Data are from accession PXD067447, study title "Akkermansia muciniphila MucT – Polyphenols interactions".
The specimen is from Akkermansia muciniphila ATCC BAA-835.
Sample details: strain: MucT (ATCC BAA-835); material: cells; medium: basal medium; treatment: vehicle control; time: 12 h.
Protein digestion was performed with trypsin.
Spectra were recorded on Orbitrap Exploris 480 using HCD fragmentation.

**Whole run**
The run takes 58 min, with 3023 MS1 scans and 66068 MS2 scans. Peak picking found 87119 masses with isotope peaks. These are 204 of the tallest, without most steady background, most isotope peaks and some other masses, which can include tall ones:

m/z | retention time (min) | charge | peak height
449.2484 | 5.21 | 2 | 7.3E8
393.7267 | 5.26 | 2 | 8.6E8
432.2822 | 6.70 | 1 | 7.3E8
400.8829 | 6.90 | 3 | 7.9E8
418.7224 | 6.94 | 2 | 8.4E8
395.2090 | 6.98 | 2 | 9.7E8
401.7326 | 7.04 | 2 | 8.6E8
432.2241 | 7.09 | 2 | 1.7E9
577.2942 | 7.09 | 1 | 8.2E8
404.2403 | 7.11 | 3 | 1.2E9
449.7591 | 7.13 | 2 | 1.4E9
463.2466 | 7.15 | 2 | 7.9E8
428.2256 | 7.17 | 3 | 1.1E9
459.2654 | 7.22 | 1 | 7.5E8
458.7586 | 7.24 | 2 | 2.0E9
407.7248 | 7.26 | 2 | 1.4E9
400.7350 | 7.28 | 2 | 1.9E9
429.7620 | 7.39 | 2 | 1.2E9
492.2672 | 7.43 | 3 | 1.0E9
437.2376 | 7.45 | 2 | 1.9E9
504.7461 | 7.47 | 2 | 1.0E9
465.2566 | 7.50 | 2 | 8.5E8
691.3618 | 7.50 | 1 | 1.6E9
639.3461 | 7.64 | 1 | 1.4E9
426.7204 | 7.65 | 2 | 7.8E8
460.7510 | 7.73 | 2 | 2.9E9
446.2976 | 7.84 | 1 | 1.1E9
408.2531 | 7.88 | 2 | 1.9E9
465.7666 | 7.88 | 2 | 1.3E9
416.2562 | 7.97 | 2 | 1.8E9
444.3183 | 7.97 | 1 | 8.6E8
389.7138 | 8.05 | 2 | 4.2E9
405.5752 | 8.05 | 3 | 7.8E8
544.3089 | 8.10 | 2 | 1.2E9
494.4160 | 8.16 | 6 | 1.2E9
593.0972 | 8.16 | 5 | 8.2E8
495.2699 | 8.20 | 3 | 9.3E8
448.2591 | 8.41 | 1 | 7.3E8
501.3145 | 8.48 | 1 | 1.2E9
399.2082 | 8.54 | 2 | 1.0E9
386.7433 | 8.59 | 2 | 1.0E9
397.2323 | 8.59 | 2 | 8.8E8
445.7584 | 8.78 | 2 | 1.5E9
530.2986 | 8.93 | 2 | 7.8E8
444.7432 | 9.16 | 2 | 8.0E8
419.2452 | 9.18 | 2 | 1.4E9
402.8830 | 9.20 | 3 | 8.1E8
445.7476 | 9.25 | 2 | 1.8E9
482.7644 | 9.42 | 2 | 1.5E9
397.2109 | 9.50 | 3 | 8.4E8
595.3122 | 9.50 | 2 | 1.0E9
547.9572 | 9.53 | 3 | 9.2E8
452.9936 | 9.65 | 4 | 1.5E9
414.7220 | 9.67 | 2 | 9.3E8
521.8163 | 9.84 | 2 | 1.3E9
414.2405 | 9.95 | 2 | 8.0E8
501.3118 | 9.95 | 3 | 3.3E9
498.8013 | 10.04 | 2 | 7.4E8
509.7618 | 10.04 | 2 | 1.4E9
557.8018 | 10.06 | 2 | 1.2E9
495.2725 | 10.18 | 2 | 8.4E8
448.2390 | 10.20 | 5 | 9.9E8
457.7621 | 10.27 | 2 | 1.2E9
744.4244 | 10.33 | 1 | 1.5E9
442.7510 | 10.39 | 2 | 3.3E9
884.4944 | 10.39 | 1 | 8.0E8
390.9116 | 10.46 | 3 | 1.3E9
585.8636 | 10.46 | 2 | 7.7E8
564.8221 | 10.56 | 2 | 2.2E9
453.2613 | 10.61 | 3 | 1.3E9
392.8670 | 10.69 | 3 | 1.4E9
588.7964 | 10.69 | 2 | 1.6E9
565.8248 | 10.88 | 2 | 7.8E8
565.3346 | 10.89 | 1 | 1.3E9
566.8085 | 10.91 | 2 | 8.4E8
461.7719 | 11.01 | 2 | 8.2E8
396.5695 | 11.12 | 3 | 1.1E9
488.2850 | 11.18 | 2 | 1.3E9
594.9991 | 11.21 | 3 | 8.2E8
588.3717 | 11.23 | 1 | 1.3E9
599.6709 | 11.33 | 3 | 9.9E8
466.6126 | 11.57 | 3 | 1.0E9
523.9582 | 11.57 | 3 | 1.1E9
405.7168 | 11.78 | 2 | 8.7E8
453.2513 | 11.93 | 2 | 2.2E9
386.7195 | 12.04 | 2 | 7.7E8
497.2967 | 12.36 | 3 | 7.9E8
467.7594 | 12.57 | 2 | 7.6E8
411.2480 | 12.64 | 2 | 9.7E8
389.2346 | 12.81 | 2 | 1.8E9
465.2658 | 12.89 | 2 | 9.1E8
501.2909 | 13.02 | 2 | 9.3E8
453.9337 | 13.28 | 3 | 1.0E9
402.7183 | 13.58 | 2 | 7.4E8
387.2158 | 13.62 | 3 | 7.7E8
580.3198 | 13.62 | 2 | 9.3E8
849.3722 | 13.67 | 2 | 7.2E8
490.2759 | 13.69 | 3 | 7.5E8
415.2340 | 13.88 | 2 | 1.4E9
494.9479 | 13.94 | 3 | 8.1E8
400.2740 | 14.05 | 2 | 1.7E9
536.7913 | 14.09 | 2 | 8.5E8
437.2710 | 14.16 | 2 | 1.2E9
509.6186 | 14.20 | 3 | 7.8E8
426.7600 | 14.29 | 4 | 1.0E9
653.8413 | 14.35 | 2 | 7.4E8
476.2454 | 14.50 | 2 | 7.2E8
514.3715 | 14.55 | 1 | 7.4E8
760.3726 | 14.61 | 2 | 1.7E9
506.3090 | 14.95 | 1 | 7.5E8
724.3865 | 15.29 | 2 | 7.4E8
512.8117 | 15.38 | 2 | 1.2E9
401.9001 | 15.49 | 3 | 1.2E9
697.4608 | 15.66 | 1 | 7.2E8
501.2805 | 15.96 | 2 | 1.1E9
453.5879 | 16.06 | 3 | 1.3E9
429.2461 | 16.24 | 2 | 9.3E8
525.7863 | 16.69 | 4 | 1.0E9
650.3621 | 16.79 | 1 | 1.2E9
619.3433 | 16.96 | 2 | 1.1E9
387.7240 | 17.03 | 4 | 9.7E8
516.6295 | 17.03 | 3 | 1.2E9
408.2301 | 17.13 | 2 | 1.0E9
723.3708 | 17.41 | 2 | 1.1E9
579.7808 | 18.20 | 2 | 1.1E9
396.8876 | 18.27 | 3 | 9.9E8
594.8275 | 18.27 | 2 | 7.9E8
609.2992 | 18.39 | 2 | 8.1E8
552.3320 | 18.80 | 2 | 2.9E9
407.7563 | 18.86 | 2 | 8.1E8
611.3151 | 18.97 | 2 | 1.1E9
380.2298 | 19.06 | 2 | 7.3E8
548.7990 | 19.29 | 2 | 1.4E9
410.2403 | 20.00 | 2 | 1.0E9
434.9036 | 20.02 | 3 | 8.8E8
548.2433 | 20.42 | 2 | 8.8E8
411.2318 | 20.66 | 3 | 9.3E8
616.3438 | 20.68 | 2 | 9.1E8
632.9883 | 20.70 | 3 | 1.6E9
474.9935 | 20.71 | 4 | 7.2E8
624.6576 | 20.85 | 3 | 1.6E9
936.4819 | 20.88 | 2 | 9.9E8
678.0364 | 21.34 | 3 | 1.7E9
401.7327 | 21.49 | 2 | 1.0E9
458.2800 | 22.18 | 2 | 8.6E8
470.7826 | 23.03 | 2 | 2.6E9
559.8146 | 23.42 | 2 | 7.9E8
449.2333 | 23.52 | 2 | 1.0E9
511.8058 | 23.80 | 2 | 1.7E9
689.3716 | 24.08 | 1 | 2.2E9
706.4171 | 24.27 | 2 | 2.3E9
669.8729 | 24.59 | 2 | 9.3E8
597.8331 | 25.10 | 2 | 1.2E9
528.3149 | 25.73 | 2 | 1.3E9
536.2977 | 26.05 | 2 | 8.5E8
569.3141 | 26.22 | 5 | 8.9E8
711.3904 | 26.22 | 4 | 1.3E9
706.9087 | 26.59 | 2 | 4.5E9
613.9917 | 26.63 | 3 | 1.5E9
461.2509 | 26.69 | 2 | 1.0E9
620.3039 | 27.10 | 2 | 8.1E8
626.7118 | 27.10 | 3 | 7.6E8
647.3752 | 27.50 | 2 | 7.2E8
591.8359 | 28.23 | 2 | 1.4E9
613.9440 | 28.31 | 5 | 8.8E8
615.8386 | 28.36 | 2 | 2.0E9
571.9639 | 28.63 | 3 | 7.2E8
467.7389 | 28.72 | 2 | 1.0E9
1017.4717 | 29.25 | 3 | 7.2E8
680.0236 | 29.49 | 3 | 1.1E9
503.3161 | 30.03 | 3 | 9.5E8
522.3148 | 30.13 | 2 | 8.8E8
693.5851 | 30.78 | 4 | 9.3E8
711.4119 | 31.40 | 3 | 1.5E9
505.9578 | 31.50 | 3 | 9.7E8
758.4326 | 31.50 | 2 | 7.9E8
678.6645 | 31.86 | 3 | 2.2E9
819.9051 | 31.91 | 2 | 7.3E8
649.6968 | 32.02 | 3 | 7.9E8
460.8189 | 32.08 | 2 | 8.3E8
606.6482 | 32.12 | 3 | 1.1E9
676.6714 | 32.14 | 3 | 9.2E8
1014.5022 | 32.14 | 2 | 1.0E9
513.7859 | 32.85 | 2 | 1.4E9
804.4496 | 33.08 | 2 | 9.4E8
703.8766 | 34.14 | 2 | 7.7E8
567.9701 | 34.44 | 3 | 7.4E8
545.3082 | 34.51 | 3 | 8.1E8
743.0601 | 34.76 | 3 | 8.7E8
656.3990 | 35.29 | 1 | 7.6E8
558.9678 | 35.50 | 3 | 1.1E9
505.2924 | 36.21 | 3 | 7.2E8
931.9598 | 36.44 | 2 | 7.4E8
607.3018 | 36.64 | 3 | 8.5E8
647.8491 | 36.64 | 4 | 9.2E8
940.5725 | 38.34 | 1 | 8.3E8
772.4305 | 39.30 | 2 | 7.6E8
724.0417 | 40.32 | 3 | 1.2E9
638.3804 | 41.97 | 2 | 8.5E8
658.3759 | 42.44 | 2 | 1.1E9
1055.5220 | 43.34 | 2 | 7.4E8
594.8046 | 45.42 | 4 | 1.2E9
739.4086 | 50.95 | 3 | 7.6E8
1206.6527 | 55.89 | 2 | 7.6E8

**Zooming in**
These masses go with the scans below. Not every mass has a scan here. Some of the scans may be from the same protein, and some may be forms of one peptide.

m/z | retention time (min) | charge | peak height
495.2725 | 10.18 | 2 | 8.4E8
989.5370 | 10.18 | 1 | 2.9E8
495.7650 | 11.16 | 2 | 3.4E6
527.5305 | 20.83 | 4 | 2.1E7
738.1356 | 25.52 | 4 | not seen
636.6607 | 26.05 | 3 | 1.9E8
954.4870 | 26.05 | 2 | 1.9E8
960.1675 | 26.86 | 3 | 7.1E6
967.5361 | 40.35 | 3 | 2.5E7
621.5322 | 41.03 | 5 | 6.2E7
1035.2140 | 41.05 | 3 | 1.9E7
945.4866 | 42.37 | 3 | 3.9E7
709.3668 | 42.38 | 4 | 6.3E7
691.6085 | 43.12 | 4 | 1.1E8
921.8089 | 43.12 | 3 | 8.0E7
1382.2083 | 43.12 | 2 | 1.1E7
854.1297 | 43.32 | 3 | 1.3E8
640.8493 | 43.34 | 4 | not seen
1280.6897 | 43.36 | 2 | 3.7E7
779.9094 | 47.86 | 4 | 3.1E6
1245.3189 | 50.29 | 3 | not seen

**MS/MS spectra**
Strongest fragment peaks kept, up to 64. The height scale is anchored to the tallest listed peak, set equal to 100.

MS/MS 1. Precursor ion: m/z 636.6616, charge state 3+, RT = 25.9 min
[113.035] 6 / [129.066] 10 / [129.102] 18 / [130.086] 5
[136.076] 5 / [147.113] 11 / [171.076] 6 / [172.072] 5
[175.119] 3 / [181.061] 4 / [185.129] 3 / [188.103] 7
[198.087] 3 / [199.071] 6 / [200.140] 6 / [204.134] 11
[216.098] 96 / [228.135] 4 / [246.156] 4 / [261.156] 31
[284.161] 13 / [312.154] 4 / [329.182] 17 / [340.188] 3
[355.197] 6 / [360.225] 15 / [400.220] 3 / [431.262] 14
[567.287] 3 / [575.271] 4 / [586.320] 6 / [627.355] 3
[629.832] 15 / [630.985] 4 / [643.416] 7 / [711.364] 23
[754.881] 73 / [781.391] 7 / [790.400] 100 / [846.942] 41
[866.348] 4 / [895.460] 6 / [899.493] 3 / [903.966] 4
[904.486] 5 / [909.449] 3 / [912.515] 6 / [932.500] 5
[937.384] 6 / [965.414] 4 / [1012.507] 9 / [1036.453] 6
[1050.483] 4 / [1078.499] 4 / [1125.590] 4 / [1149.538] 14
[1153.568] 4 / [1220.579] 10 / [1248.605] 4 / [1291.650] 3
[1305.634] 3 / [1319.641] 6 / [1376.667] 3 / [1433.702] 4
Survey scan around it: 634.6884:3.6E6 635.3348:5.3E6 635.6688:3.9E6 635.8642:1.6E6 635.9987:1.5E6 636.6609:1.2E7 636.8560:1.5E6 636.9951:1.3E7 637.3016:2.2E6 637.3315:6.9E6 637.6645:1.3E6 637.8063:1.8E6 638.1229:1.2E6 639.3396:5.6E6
Leading candidate: TNIASYSCRPGDVIAVGGK
Match probability: 0.99
Source protein: Small ribosomal subunit protein uS4 (rpsD, B2UNG3)
Ions assigned: 790.400: y16++ | 216.098: b2 | 754.881: y15++ | 846.942: y17++ | 261.156: y3 | 711.364: y14++ | 129.102: y1-H2O | 329.182: b3 | 360.225: y4 | 629.832: y13++ | 431.262: y5 | 204.134: y2 | 147.113: y1 | 781.391: y16-H2O++ | 188.103: a2 | 643.416: y7 | 912.515: y10 | 200.140: internal-NI-CO | 199.071: b2-NH3 | 586.320: y12++ | 130.086: y1-NH3 | 136.076: imm(Y) | 903.966: y18++ | 312.154: b3-NH3 | 228.135: internal-NI | 630.985: precursor-NH3+++ | 198.087: b2-H2O | 185.129: internal-IA | 400.220: b4

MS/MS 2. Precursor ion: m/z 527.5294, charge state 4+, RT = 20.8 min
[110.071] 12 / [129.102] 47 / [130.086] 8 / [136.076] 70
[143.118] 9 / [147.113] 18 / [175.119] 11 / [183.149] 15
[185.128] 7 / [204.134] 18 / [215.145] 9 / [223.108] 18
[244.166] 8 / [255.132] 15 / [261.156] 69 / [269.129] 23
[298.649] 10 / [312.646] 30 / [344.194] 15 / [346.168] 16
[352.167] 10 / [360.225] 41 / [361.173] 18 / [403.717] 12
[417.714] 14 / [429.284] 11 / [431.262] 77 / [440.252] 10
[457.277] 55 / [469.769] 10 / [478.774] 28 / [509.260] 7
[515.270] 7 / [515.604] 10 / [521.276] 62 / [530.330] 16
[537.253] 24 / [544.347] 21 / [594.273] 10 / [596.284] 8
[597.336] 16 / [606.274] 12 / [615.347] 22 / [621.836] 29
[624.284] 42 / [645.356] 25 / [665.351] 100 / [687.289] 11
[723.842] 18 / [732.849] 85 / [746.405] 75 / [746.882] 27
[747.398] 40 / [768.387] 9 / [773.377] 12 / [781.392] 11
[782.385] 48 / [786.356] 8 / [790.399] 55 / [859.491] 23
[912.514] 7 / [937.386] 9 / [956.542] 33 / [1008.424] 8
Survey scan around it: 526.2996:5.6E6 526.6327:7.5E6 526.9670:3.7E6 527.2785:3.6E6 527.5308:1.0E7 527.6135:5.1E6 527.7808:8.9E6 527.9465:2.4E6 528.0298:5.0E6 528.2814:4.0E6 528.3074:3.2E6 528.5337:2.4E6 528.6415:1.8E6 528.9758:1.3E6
Compared with scan 1, this peptide measures about 199.13 Da heavier. Recurring here: scan 1's y1, y2, y3, y4, y5 and y10.
Leading candidate: KTNIASYSC(pam)RPGDVIAVGGK
Match probability: 0.70
Source protein: Small ribosomal subunit protein uS4 (rpsD, B2UNG3), if the peptide is right
Ions assigned: 665.351: y13++ | 732.849: b13++ | 431.262: y5 | 136.076: imm(Y) | 261.156: y3 | 457.277: b4 | 790.399: y15++ | 782.385: b14++ | 129.102: y1-H2O | 360.225: y4 | 621.836: y12++ | 746.882: y14++ | 615.347: b6 | 544.347: y6 | 204.134: y2 | 723.842: b13-H2O++ | 147.113: y1 | 597.336: b6-H2O | 344.194: b3 | 773.377: b14-H2O++ | 429.284: a4 | 781.392: y15-H2O++ | 440.252: b4-NH3 | 130.086: y1-NH3 | 185.128: internal-IA | 912.514: y10

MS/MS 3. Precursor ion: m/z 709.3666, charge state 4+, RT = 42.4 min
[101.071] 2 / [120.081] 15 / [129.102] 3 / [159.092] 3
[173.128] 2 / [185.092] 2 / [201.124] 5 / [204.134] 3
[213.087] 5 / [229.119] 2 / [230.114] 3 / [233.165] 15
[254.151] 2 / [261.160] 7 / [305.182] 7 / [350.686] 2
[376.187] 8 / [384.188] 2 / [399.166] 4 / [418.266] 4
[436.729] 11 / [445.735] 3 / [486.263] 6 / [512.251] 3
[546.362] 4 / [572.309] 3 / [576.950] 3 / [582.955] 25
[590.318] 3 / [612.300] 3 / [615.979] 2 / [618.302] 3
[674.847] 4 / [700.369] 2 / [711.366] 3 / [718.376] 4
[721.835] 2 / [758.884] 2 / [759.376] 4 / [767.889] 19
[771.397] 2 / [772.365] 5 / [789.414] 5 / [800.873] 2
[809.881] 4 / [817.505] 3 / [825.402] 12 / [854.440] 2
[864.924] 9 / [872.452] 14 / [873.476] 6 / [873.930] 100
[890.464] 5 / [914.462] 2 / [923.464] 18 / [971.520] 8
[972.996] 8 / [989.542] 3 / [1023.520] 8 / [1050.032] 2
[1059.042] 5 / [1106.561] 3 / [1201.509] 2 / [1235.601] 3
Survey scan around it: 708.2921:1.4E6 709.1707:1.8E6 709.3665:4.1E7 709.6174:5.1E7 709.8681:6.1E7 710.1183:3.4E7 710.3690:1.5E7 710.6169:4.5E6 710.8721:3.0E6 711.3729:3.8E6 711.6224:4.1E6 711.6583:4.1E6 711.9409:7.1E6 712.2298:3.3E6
Leading candidate: FLDLTQATVVPDWLEC(pam)DRDKLTGK
Match probability: 0.70
Source protein: Small ribosomal subunit protein uS4 (rpsD, B2UNG3), if the peptide is right
Ions assigned: 873.930: y14++ | 582.955: y14+++ | 767.889: y12++ | 923.464: y15++ | 233.165: a2 | 120.081: imm(F) | 872.452: b8-H2O | 825.402: y13++ | 864.924: y14-H2O++ | 972.996: y16++ | 971.520: b9-H2O | 376.187: b3 | 1023.520: y17++ | 305.182: y3 | 261.160: b2 | 213.087: internal-PD | 890.464: b8 | 201.124: y4-NH3++ | 1059.042: y18++ | 789.414: b7 | 674.847: y11++ | 546.362: y5 | 399.166: internal-PDW | 718.376: b6 | 759.376: y12-NH3++ | 418.266: y4 | 590.318: b5 | 1235.601: y10 | 204.134: y2 | 618.302: y10++ | 1106.561: y9 | 572.309: b5-H2O | 230.114: internal-TQ | 159.092: imm(W) | 129.102: y1-H2O | 512.251: internal-PDWL | 615.979: y15+++ | 758.884: y12-H2O++ | 101.071: imm(Q) | 185.092: internal-PD-CO | 229.119: internal-LD | 1050.032: y18-H2O++ | 771.397: b7-H2O | 914.462: y15-H2O++ | 700.369: b6-H2O

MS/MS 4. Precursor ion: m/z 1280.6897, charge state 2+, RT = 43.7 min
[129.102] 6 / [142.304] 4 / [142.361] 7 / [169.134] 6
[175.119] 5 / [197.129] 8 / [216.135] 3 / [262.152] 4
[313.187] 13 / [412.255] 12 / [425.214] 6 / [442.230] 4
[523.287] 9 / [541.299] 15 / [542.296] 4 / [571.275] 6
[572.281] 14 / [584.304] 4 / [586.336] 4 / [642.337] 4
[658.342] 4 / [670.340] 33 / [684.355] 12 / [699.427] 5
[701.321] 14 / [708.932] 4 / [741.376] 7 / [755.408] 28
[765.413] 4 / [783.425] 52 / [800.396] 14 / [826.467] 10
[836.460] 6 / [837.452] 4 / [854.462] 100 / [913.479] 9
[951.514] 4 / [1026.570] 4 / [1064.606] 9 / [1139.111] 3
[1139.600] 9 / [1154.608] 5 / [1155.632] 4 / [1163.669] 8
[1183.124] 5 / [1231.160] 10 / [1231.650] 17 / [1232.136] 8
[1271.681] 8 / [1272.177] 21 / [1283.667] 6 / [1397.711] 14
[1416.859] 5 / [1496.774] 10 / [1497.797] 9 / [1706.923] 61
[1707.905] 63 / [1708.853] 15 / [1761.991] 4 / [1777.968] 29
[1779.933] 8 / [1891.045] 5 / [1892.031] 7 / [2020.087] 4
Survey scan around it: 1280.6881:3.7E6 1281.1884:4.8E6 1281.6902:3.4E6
Leading candidate: VPSKEEIAPIVNEQLIVEFYSR
Match probability: 0.99
Source protein: Small ribosomal subunit protein uS4 (rpsD, B2UNG3)
Ions assigned: 854.462: b8 | 1706.923: y14 | 783.425: b7 | 670.340: b6 | 1777.968: y15 | 1272.177: precursor-NH3++ | 541.299: b5 | 1397.711: y11 | 800.396: y6 | 701.321: y5 | 572.281: y4 | 313.187: internal-PSK | 412.255: b4 | 684.355: internal-PSKEEI | 826.467: a8 | 1231.160: y21++ | 1496.774: y12 | 913.479: y7 | 523.287: b5-H2O | 1064.606: b10 | 197.129: b2 | 1163.669: b11 | 1271.681: precursor-H2O++ | 571.275: internal-PSKEE | 836.460: b8-H2O | 169.134: a2 | 425.214: y3 | 1283.667: y10 | 1891.045: y16 | 1154.608: y9 | 175.119: y1 | 951.514: b9 | 262.152: y2 | 1026.570: y8 | 442.230: internal-PSKE | 765.413: b7-H2O | 2020.087: y17 | 216.135: internal-SK | 1139.111: y19++

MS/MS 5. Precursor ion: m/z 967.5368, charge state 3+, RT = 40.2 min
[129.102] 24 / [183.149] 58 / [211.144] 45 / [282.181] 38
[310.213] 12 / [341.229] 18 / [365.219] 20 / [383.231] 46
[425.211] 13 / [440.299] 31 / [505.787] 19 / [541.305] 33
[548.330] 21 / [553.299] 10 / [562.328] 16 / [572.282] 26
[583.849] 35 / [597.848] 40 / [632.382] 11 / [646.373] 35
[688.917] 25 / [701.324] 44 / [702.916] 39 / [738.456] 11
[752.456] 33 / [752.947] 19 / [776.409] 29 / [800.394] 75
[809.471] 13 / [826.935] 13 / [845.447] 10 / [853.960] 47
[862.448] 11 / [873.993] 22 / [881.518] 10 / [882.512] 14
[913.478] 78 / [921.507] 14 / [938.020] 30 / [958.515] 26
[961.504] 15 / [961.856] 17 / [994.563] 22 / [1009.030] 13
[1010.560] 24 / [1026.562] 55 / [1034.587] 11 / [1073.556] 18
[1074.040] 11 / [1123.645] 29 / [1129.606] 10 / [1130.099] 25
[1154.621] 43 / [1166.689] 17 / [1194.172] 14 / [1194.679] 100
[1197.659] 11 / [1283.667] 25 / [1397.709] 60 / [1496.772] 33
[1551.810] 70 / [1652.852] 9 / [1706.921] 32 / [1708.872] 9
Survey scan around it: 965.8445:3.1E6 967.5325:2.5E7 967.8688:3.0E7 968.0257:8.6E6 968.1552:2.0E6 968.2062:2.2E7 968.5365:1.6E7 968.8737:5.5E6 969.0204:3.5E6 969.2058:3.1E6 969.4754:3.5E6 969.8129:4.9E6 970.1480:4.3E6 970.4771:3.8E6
Relative to scan 4, the neutral mass is about 340.22 Da heavier. Recurring here: scan 4's y6, y7, y8, y9, y10, y11, y12 and y14. Shifted by that mass: that scan's b5 to 881.518 (b8 here), b6 to 1010.560 (b9 here), b7 to 1123.645 (b10 here), b8 to 1194.679 (b11 here).
Leading candidate: IARVPSKEEIAPIVNEQLIVEFYSR
Match probability: 0.99
Source protein: Small ribosomal subunit protein uS4 (rpsD, B2UNG3)
Ions assigned: 1194.679: b11 | 913.478: y7 | 800.394: y6 | 1397.709: y11 | 1026.562: y8 | 853.960: y14++ | 701.324: y5 | 1154.621: y9 | 597.848: b11++ | 702.916: b13++ | 646.373: b12++ | 752.456: b14++ | 1496.772: y12 | 1706.921: y14 | 440.299: b4 | 938.020: b17++ | 1123.645: b10 | 572.282: y4 | 1130.099: y19-H2O++ | 1283.667: y10 | 1010.560: b9 | 994.563: b18++ | 873.993: b16++ | 505.787: b9++ | 341.229: b3 | 1166.689: a11 | 961.856: precursor-NH3+++ | 562.328: b10++ | 809.471: b15++ | 425.211: y3 | 310.213: internal-PIV | 881.518: b8 | 845.447: y14-NH3++ | 553.299: internal-PIVNE
Probable co-eluting peptide: PIATPEQYITMLETAKK/2 at m/z 967.52, with 211.144: b2 | 282.181: b3 | 383.231: b4 | 921.507: y8 | 1034.587: y9 | 1197.659: y10 | 1551.810: y13 | 1652.852: y14

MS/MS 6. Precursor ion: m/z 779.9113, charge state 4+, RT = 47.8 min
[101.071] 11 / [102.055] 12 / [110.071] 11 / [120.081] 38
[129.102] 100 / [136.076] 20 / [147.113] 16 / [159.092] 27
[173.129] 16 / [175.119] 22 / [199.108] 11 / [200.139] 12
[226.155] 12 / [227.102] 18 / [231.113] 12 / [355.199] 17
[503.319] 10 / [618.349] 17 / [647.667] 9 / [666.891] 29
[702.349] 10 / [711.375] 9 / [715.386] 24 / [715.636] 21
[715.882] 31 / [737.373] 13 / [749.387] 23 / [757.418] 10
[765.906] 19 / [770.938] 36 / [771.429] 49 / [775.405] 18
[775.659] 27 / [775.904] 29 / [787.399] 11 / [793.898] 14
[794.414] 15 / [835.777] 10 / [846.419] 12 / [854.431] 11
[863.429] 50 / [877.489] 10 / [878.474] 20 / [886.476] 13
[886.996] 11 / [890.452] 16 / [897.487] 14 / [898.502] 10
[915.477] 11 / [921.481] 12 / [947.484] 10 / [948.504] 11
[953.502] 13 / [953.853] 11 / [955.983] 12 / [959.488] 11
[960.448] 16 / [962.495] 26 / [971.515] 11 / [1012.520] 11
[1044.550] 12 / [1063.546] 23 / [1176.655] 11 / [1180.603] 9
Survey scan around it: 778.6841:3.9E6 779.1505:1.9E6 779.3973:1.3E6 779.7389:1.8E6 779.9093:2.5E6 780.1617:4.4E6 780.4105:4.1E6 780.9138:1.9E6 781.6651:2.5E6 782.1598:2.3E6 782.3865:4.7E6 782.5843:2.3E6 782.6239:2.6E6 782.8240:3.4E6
Leading candidate: not identified

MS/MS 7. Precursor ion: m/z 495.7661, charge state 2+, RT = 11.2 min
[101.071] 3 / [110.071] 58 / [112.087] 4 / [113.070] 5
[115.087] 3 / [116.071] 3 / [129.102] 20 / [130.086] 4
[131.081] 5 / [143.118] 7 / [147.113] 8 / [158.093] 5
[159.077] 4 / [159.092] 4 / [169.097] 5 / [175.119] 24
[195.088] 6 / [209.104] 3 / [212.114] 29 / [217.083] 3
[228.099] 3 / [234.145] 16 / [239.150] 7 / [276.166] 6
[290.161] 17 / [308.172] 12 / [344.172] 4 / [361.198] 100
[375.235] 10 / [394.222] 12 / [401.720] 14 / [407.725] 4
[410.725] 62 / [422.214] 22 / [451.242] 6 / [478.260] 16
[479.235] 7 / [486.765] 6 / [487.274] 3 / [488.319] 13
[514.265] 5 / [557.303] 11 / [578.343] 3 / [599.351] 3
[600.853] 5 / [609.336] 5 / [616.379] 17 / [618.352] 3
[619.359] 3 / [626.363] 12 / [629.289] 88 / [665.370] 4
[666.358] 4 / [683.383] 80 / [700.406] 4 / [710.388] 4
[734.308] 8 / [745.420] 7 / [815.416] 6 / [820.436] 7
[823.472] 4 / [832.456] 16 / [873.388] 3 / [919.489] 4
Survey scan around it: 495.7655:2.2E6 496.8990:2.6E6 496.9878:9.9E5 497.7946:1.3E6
Leading candidate: ASSQ(deam)QLVTR
Match probability: 0.98
Source protein: Small ribosomal subunit protein uS4 (rpsD, B2UNG3)
Ions assigned: 175.119: y1 | 616.379: y5 | 832.456: y7 | 488.319: y4 | 375.235: y3 | 745.420: y6 | 451.242: y8-H2O++ | 276.166: y2 | 158.093: y1-NH3 | 131.081: a2 | 159.077: b2 | 919.489: y8 | 112.087: imm(R-NH3) | 407.725: y7-H2O++ | 228.099: b3-H2O | 599.351: y5-NH3 | 101.071: imm(Q)

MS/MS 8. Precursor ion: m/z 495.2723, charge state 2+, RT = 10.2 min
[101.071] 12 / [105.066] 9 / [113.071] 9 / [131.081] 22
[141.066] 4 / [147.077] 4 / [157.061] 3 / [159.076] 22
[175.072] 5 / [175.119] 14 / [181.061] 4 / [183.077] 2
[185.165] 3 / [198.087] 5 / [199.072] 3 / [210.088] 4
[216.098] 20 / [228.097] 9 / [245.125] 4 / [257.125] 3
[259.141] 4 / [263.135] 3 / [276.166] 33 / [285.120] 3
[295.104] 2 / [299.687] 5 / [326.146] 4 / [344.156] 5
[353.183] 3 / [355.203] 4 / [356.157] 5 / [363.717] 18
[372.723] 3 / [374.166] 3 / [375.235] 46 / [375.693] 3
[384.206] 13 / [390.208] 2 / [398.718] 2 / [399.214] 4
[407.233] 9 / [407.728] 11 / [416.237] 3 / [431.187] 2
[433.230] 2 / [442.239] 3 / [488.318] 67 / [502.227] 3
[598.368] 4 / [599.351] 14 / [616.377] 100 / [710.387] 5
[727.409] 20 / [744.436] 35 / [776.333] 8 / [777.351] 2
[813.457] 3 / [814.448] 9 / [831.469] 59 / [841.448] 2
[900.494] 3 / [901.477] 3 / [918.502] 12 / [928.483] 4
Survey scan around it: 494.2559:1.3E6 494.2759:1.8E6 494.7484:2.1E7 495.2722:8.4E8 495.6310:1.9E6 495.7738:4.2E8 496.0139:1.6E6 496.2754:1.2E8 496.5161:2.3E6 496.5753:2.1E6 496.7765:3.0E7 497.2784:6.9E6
Relative to scan 7, this peptide measures about 0.99 Da lighter. Recurring here: that scan's b2, y1, y2, y3, y4 and y5. Moved by the same mass: scan 7's y6 to 744.436, y7 to 831.469, y8 to 918.502.
Leading candidate: ASSQQLVTR
Match probability: 0.99
Source protein: Small ribosomal subunit protein uS4 (rpsD, B2UNG3)
Ions assigned: 616.377: y5 | 488.318: y4 | 831.469: y7 | 375.235: y3 | 744.436: y6 | 276.166: y2 | 159.076: b2 | 131.081: a2 | 216.098: internal-SQ | 727.409: y6-NH3 | 363.717: y6-H2O++ | 599.351: y5-NH3 | 175.119: y1 | 101.071: imm(Q) | 918.502: y8 | 407.728: y7-NH3++ | 228.097: b3-H2O | 407.233: y7-H2O++ | 814.448: y7-NH3 | 344.156: internal-SQQ | 299.687: y5-H2O++ | 198.087: internal-SQ-H2O | 175.072: internal-SS | 356.157: b4-H2O | 326.146: internal-SQQ-H2O | 141.066: b2-H2O | 259.141: y2-NH3 | 147.077: internal-SS-CO | 598.368: y5-H2O | 416.237: y7++ | 900.494: y8-H2O | 502.227: b5 | 257.125: internal-QQ | 157.061: internal-SS-H2O | 901.477: y8-NH3 | 813.457: y7-H2O | 372.723: y6++ | 374.166: b4 | 431.187: internal-SSQQ

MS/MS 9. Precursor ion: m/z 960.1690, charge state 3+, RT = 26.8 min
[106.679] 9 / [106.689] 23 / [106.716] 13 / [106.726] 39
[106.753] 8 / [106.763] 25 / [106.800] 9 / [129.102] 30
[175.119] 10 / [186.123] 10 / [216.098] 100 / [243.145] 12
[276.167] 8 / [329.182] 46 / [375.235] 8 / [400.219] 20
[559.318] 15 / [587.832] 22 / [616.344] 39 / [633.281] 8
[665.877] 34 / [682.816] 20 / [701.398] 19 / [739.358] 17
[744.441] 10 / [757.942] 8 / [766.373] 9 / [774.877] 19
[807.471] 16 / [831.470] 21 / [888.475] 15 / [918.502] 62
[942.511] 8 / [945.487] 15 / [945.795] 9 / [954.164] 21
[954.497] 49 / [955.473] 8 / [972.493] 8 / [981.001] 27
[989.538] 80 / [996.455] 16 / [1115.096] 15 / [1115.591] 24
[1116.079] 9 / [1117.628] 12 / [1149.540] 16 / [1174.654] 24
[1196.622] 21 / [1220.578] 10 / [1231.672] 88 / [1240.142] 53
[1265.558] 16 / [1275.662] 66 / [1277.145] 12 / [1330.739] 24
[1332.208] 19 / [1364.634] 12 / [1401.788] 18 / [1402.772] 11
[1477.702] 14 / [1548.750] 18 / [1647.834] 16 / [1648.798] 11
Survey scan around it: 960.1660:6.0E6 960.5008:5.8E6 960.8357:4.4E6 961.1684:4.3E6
Relative to scan 1, this peptide measures about 970.52 Da heavier. Shared peaks include that scan's b2, b3 and b4. Moved by the same mass: scan 1's y1 to 1117.628 (y10 here), y2 to 1174.654 (y11 here), y3 to 1231.672 (y12 here), y4 to 1330.739 (y13 here), y5 to 1401.788 (y14 here).
Leading candidate: TNIASYSCRPGDVIAVGGKASSQQLVTR
Match probability: 0.99
Source protein: Small ribosomal subunit protein uS4 (rpsD, B2UNG3)
Ions assigned: 216.098: b2 | 1231.672: y12 | 989.538: y9 | 1275.662: y25++ | 918.502: y8 | 1240.142: y24++ | 954.497: precursor-NH3+++ | 329.182: b3 | 616.344: y12++ | 665.877: y13++ | 981.001: b20++ | 1174.654: y11 | 1115.591: y22++ iso1 | 1330.739: y13 | 587.832: y11++ | 1196.622: y23++ | 831.470: y7 | 954.164: precursor-H2O+++ | 682.816: b13++ | 400.219: b4 | 774.877: b15++ | 701.398: y14++ | 1332.208: y26++ | 1401.788: y14 | 1548.750: b15 | 739.358: b14++ | 807.471: y16++ | 1265.558: b12 | 1647.834: b16 | 996.455: b9 | 1115.096: y22++ | 945.487: b19++ | 888.475: y26+++ | 559.318: y10++ | 1477.702: b14 | 1364.634: b13 | 1117.628: y10 | 243.145: internal-GGK | 744.441: y6 | 175.119: y1 | 186.123: internal-GK | 766.373: b15-NH3++ | 633.281: b12++ | 757.942: y15++ | 276.167: y2 | 375.235: y3

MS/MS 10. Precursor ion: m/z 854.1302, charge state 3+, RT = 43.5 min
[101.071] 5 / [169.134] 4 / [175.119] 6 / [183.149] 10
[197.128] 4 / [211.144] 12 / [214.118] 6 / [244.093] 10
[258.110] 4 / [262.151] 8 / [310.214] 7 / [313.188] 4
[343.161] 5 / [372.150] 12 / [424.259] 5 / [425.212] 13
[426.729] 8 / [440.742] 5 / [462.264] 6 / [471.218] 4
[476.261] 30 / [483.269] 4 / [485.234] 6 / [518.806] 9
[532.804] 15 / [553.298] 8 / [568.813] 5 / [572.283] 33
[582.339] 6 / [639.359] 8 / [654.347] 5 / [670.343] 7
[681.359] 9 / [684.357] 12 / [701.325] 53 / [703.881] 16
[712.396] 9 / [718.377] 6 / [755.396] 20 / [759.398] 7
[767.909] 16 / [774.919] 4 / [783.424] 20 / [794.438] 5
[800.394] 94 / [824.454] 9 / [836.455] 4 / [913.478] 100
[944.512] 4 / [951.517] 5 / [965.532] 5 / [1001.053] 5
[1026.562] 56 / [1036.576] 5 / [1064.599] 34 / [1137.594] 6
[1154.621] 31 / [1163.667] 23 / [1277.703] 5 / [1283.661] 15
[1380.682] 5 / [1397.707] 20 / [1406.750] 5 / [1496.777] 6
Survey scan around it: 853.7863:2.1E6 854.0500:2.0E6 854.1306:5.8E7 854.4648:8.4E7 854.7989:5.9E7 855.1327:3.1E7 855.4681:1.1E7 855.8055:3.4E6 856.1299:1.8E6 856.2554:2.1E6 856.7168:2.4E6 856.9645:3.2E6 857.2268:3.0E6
Same neutral mass as scan 4, at another charge and at about the same time. The peaks in common include scan 4's y5, y6, y7, y8, y9, y10, y11 and y12.
Leading candidate: VPSKEEIAPIVNEQLIVEFYSR
Match probability: 0.99
Source protein: Small ribosomal subunit protein uS4 (rpsD, B2UNG3)
Ions assigned: 913.478: y7 | 800.394: y6 | 1026.562: y8 | 701.325: y5 | 1064.599: b10 | 572.283: y4 | 1154.621: y9 | 476.261: b9++ | 1163.667: b11 | 783.424: b7 | 1397.707: y11 | 703.881: b13++ | 767.909: b14++ | 1283.661: y10 | 532.804: b10++ | 425.212: y3 | 684.357: internal-PSKEEI | 372.150: internal-NEQ | 211.144: internal-PI | 183.149: internal-PI-CO | 244.093: internal-NE | 681.359: internal-PIVNEQ | 824.454: b15++ | 262.151: y2 | 639.359: b12++ | 553.298: internal-PIVNE | 670.343: b6 | 759.398: b14-NH3++ | 310.214: internal-PIV | 485.234: internal-NEQL | 582.339: b11++ | 1496.777: y12 | 1137.594: y9-NH3 | 214.118: internal-VN | 175.119: y1 | 1406.750: b13 | 1277.703: b12 | 568.813: y9-H2O++ | 343.161: internal-VNE | 424.259: internal-PIVN | 1380.682: y11-NH3 | 951.517: b9 | 101.071: imm(Q) | 836.455: b8-H2O | 197.128: b2 | 258.110: internal-EQ | 471.218: internal-VNEQ | 313.188: internal-PSK | 169.134: a2

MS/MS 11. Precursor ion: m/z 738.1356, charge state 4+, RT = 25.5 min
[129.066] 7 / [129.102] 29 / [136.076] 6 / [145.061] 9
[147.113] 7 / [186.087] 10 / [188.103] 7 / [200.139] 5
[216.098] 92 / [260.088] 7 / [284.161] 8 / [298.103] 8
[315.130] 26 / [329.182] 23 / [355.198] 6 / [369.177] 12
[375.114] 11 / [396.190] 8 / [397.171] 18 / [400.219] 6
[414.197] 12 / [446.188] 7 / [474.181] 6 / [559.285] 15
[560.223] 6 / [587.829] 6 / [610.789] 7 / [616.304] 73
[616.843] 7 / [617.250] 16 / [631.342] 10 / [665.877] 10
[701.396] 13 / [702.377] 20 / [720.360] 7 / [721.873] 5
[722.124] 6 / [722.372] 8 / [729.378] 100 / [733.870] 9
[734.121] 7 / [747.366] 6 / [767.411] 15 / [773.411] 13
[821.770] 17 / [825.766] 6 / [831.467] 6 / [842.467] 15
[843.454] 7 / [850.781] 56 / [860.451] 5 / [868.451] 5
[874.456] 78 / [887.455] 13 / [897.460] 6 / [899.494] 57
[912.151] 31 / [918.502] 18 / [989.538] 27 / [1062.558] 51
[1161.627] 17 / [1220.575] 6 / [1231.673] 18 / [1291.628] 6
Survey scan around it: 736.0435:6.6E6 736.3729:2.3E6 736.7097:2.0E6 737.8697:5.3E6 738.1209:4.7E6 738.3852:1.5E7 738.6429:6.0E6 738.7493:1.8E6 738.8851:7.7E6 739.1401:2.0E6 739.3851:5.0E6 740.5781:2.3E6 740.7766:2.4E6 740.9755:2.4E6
Leading candidate: TNIASYSC(pam)RPGDVIAVGGKASSQQLVTR
Match probability: 0.35
Source protein: Small ribosomal subunit protein uS4 (rpsD, B2UNG3), if the peptide is right
Ions assigned: 216.098: b2 | 874.456: y25+++ | 850.781: y24+++ | 912.151: y26+++ | 989.538: y9 | 329.182: b3 | 918.502: y8 | 1231.673: y12 | 821.770: y23+++ | 767.411: y22+++ | 701.396: y14++ | 369.177: internal-PGDV | 665.877: y13++ | 188.103: a2 | 587.829: y11++ | 136.076: imm(Y) | 831.467: y7 | 400.219: b4

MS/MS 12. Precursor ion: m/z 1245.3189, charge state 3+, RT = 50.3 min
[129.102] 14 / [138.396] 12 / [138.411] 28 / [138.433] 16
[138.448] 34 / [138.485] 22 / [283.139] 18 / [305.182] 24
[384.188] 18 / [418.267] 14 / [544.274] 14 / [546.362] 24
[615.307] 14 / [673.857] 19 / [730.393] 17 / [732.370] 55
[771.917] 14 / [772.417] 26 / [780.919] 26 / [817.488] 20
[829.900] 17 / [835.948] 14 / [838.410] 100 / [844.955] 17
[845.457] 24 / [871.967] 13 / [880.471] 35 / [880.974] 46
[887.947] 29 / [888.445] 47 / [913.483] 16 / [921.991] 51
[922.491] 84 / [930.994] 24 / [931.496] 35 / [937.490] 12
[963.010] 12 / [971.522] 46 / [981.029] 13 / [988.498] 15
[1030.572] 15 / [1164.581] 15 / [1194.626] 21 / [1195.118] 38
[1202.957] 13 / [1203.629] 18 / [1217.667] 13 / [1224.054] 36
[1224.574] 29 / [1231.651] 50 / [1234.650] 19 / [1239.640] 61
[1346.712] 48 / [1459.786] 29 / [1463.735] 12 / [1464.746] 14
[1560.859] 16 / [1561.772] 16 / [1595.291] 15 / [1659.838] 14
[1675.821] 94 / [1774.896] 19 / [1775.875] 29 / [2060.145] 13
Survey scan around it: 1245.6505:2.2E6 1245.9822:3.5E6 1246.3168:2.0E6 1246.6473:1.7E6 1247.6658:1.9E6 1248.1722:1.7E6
Leading candidate: ASSQQLVTRFLDLTQATVVPDWLECDRDKLTGK
Match probability: 0.99
Source protein: Small ribosomal subunit protein uS4 (rpsD, B2UNG3)
Ions assigned: 838.410: y14++ | 1675.821: y14 | 922.491: b17-NH3++ | 1239.640: precursor-NH3+++ | 732.370: y12++ | 921.991: b17-H2O++ | 1346.712: b12 | 888.445: y15++ iso1 | 880.974: b16++ iso1 | 971.522: b9 | 1195.118: y21++ iso1 | 931.496: b17++ iso1 | 880.471: b16++ | 1459.786: b13 | 887.947: y15++ | 772.417: b14-NH3++ | 780.919: b14++ | 845.457: b15++ iso1 | 305.182: y3 | 546.362: y5 | 930.994: b17++ | 1194.626: y21++ | 817.488: y7 | 673.857: b12++ | 1774.896: y15 | 829.900: y14-NH3++ | 730.393: b13++ | 844.955: b15++ | 1560.859: b14 | 1164.581: y10 | 771.917: b14-H2O++ | 129.102: y1-H2O | 835.948: b15-H2O++ | 615.307: b6 | 418.267: y4 | 1464.746: y12 iso1 | 871.967: b16-NH3++ | 1463.735: y12 | 937.490: y16++

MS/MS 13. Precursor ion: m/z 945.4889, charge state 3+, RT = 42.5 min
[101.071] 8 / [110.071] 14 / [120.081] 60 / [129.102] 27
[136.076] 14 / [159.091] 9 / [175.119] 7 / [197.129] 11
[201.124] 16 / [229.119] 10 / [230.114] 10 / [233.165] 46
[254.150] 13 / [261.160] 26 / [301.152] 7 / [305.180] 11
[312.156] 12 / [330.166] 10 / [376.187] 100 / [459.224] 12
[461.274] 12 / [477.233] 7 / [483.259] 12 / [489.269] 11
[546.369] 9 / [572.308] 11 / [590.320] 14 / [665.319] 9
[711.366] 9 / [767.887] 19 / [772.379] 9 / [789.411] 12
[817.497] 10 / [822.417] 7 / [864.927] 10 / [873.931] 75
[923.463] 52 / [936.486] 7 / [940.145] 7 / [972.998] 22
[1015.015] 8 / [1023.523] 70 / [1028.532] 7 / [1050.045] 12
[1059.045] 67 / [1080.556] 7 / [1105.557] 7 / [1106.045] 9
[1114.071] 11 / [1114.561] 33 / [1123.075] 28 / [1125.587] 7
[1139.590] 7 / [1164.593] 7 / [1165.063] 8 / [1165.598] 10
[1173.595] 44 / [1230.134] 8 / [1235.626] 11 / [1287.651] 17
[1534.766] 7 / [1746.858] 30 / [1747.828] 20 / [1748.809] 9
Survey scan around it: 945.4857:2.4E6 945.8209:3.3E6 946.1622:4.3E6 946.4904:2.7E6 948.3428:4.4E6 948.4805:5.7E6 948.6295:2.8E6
Against scan 12, this peptide measures about 899.49 Da lighter. The peaks in common include scan 12's y3, y5 and y7.
Leading candidate: FLDLTQATVVPDWLEC(pam)DRDKLTGK
Match probability: 0.70
Source protein: Small ribosomal subunit protein uS4 (rpsD, B2UNG3), if the peptide is right
Ions assigned: 376.187: b3 | 873.931: y14++ | 1023.523: y17++ | 1059.045: y18++ | 120.081: imm(F) | 923.463: y15++ | 233.165: a2 | 1173.595: y20++ | 1114.561: y19-NH3++ | 1746.858: y14 | 1123.075: y19++ | 129.102: y1-H2O | 261.160: b2 | 972.998: y16++ | 767.887: y12++ | 1287.651: y22++ | 201.124: y4-NH3++ | 590.320: b5 | 312.156: internal-VPD | 1050.045: y18-H2O++ | 461.274: a4 | 789.411: b7 | 305.180: y3 | 1114.071: y19-H2O++ | 572.308: b5-H2O | 489.269: b4 | 197.129: internal-VP | 1235.626: y10 | 230.114: internal-TQ | 817.497: y7 | 864.927: y14-H2O++ | 229.119: internal-LD | 330.166: internal-DLT | 546.369: y5 | 159.091: imm(W) | 772.379: b7-NH3 | 1165.063: y20-NH3++ | 1230.134: y21++ | 1015.015: y17-NH3++ | 101.071: imm(Q) | 1534.766: y12 | 1164.593: y20-H2O++ | 301.152: internal-TQA

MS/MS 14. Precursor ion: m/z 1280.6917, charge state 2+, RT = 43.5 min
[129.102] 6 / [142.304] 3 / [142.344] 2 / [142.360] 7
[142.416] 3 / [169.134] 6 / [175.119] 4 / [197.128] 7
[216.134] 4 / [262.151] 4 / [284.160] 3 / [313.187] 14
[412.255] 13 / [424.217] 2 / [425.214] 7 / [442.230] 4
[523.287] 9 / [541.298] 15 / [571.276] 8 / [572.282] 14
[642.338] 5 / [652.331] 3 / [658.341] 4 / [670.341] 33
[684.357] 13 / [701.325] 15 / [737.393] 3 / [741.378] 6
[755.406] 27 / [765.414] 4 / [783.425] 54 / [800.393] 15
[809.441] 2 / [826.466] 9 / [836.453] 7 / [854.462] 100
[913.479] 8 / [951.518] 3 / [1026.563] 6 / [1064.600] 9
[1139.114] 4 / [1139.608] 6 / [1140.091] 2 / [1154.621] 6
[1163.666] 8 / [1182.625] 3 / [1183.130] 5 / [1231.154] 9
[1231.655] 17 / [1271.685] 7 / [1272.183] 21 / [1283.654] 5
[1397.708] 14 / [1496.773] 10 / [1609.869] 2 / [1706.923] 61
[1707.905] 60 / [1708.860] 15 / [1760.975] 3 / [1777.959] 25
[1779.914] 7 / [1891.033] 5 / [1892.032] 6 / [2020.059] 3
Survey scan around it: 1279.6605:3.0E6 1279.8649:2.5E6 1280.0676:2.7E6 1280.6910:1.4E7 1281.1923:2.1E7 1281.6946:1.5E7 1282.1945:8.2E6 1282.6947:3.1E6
The same neutral mass as scan 10, at another charge and at about the same time. Shared peaks include scan 10's y5, y6, y7, y8, y9, y10, y11 and y12.
Leading candidate: VPSKEEIAPIVNEQLIVEFYSR
Match probability: 0.99
Source protein: Small ribosomal subunit protein uS4 (rpsD, B2UNG3)
Ions assigned: 854.462: b8 | 1706.923: y14 | 783.425: b7 | 670.341: b6 | 1777.959: y15 | 1272.183: precursor-NH3++ | 1231.655: y21++ iso1 | 800.393: y6 | 701.325: y5 | 541.298: b5 | 313.187: internal-PSK | 572.282: y4 | 1397.708: y11 | 684.357: internal-PSKEEI | 412.255: b4 | 1496.773: y12 | 826.466: a8 | 1064.600: b10 | 1231.154: y21++ | 523.287: b5-H2O | 913.479: y7 | 571.276: internal-PSKEE | 1163.666: b11 | 197.128: b2 | 1271.685: precursor-H2O++ | 425.214: y3 | 836.453: b8-H2O | 1892.032: y16 iso1 | 169.134: a2 | 1154.621: y9 | 1139.608: y19++ iso1 | 1026.563: y8 | 1283.654: y10 | 1183.130: y20++ iso1 | 1891.033: y16 | 175.119: y1 | 765.414: b7-H2O | 442.230: internal-PSKE | 262.151: y2 | 216.134: internal-SK | 1139.114: y19++ | 951.518: b9 | 1760.975: b16 | 652.331: b6-H2O | 2020.059: y17 | 1182.625: y20++ | 284.160: b3 | 1609.869: y13

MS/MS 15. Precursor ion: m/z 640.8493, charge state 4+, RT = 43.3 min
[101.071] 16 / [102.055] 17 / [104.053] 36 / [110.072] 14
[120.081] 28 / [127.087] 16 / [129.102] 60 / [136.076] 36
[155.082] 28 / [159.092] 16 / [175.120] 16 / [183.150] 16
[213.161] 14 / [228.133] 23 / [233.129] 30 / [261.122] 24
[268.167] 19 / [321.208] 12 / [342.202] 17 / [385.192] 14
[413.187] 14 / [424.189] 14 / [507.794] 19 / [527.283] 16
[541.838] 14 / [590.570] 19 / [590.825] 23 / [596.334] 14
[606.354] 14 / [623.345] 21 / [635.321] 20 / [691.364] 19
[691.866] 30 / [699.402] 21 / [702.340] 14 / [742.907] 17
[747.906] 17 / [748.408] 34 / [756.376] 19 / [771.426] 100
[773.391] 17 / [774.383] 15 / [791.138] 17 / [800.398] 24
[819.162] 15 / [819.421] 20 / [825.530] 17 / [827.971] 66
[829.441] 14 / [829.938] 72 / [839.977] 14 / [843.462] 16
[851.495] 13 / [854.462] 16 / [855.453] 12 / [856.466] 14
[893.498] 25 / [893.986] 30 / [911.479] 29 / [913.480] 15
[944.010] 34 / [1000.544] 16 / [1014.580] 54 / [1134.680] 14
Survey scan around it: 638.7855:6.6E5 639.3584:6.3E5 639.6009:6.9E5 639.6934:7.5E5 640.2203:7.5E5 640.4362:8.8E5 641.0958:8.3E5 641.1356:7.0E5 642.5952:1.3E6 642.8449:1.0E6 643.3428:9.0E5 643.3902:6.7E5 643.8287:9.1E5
Same neutral mass as scan 10, at another charge and at about the same time. Shared peaks include that scan's y1, y6 and y7.
Leading candidate: VPSKEEIAPIVNEQLIVEFYSR
Match probability: 0.60
Source protein: Small ribosomal subunit protein uS4 (rpsD, B2UNG3), if the peptide is right
Ions assigned: 136.076: imm(Y) | 120.081: imm(F) | 800.398: y6 | 102.055: imm(E) | 854.462: b8 | 101.071: imm(Q) | 175.120: y1 | 913.480: y7

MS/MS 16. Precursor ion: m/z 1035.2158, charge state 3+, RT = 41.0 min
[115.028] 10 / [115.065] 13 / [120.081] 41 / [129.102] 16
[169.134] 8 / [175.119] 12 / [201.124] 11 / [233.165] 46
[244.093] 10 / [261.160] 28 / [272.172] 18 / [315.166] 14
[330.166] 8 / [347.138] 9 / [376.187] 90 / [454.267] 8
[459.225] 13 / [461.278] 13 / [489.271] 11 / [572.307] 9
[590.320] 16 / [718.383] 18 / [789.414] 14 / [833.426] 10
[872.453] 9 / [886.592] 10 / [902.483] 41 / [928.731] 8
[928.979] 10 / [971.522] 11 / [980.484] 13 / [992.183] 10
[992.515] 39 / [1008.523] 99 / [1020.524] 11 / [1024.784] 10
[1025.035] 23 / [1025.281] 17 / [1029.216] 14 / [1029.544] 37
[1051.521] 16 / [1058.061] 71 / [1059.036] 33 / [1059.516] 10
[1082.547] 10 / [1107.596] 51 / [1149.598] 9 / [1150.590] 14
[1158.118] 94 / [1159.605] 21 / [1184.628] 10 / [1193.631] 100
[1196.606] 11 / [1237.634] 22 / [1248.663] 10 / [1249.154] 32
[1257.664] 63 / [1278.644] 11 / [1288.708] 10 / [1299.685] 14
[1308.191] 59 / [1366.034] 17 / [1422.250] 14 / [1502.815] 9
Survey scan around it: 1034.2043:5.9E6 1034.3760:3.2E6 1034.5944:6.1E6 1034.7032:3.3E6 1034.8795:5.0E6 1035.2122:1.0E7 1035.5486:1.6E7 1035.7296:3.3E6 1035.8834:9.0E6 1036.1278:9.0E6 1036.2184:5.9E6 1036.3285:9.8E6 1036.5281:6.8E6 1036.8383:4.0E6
Leading candidate: FLDLTQATVVPDWLECDRDKLTGKIAR
Match probability: 0.90
Source protein: Small ribosomal subunit protein uS4 (rpsD, B2UNG3)
Ions assigned: 1193.631: y21++ | 1008.523: y17++ | 1158.118: y20++ | 376.187: b3 | 1058.061: y18++ | 1257.664: y22++ | 1308.191: y23++ | 1107.596: y19++ | 233.165: a2 | 902.483: y15++ | 120.081: imm(F) | 1029.544: precursor-NH3+++ | 1249.154: y22-NH3++ | 261.160: b2 | 718.383: b6 | 590.320: b5 | 1299.685: y23-NH3++ | 789.414: b7 | 1029.216: precursor-H2O+++ | 1422.250: y25++ | 461.278: a4 | 175.119: y1 | 201.124: internal-TV | 489.271: b4 | 971.522: b9-H2O | 1248.663: y22-H2O++ | 1184.628: y21-H2O++ | 886.592: y8 | 872.453: b8-H2O | 1149.598: y20-NH3++ | 572.307: b5-H2O | 330.166: internal-DLT

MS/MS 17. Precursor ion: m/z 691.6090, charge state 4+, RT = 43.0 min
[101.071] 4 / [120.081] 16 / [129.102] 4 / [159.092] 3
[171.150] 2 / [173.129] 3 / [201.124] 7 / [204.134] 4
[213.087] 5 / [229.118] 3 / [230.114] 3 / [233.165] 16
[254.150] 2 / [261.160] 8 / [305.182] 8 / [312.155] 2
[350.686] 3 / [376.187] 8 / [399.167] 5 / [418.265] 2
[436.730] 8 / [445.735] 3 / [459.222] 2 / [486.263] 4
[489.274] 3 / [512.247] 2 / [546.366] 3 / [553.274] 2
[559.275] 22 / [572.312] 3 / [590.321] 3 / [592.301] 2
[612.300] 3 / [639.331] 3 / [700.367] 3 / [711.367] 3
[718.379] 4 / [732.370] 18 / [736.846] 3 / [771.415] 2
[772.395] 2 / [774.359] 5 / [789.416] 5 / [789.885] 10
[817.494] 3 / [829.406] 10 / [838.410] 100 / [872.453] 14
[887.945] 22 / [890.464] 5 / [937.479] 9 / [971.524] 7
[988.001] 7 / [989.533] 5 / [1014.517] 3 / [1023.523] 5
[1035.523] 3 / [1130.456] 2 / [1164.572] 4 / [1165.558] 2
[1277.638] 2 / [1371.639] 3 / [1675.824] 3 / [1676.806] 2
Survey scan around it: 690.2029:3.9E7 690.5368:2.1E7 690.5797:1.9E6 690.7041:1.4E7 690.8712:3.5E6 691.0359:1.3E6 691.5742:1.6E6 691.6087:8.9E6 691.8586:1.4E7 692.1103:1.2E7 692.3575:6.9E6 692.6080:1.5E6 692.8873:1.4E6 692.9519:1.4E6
Compared with scan 16, the neutral mass is about 340.22 Da lighter. The peaks in common include that scan's b2, b3, b4, b5, b6 and b7. Moved by the same mass, divided by the ion's charge: scan 16's y8 to 546.366 (y5 here), y15++ to 732.370 (y12++ here), y17++ to 838.410 (y14++ here), y18++ to 887.945 (y15++ here), y19++ to 937.479 (y16++ here).
Leading candidate: FLDLTQATVVPDWLECDRDKLTGK
Match probability: 0.99
Source protein: Small ribosomal subunit protein uS4 (rpsD, B2UNG3)
Ions assigned: 838.410: y14++ | 887.945: y15++ | 559.275: y14+++ | 732.370: y12++ | 233.165: a2 | 120.081: imm(F) | 872.453: b8-H2O | 789.885: y13++ | 829.406: y14-H2O++ | 937.479: y16++ | 261.160: b2 | 376.187: b3 | 305.182: y3 | 971.524: b9-H2O | 988.001: y17++ | 201.124: y4-NH3++ | 399.167: internal-PDW | 890.464: b8 | 1023.523: y18++ | 213.087: internal-PD | 789.416: b7 | 989.533: b9 | 1164.572: y10 | 129.102: y1-H2O | 718.379: b6 | 204.134: y2 | 101.071: imm(Q) | 639.331: y11++ | 1014.517: y18-H2O++ | 229.118: internal-LD | 590.321: b5 | 489.274: b4 | 159.092: imm(W) | 546.366: y5 | 230.114: internal-TQ | 817.494: y7 | 572.312: b5-H2O | 1035.523: y9 | 1675.824: y14 | 700.367: b6-H2O | 418.265: y4 | 312.155: internal-VPD | 592.301: y15+++ | 772.395: b7-NH3

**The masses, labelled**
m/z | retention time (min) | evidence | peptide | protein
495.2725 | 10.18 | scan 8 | ASSQQLVTR | rpsD
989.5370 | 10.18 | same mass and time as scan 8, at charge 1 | ASSQQLVTR | rpsD
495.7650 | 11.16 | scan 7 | ASSQ(deam)QLVTR | rpsD
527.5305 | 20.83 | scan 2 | KTNIASYSC(pam)RPGDVIAVGGK (uncertain) | rpsD, if the peptide is right
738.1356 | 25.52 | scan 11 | TNIASYSC(pam)RPGDVIAVGGKASSQQLVTR (only a guess) | rpsD, if the peptide is right
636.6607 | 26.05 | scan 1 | TNIASYSCRPGDVIAVGGK | rpsD
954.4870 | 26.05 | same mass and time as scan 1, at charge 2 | TNIASYSCRPGDVIAVGGK | rpsD
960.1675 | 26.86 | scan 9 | TNIASYSCRPGDVIAVGGKASSQQLVTR | rpsD
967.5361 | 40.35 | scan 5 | IARVPSKEEIAPIVNEQLIVEFYSR | rpsD
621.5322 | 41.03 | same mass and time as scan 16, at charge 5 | FLDLTQATVVPDWLECDRDKLTGKIAR | rpsD
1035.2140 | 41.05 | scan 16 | FLDLTQATVVPDWLECDRDKLTGKIAR | rpsD
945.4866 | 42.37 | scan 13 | FLDLTQATVVPDWLEC(pam)DRDKLTGK (uncertain) | rpsD, if the peptide is right
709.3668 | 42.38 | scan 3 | FLDLTQATVVPDWLEC(pam)DRDKLTGK (uncertain) | rpsD, if the peptide is right
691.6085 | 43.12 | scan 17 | FLDLTQATVVPDWLECDRDKLTGK | rpsD
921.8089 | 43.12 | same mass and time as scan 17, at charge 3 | FLDLTQATVVPDWLECDRDKLTGK | rpsD
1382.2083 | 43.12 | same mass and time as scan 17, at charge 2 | FLDLTQATVVPDWLECDRDKLTGK | rpsD
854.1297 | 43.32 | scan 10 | VPSKEEIAPIVNEQLIVEFYSR | rpsD
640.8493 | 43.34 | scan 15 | VPSKEEIAPIVNEQLIVEFYSR (uncertain) | rpsD, if the peptide is right
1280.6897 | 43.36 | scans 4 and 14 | VPSKEEIAPIVNEQLIVEFYSR | rpsD
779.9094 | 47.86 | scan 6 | no label | -
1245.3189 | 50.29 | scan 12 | ASSQQLVTRFLDLTQATVVPDWLECDRDKLTGK | rpsD

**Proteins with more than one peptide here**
- Scans 1, 4, 5, 7, 8, 9, 10, 12, 14, 16 and 17: 8 peptides of Small ribosomal subunit protein uS4 (rpsD, B2UNG3). These scans cover residues 127-203 of its 203 residues. Scans 2, 3, 11, 13 and 15 may belong here too.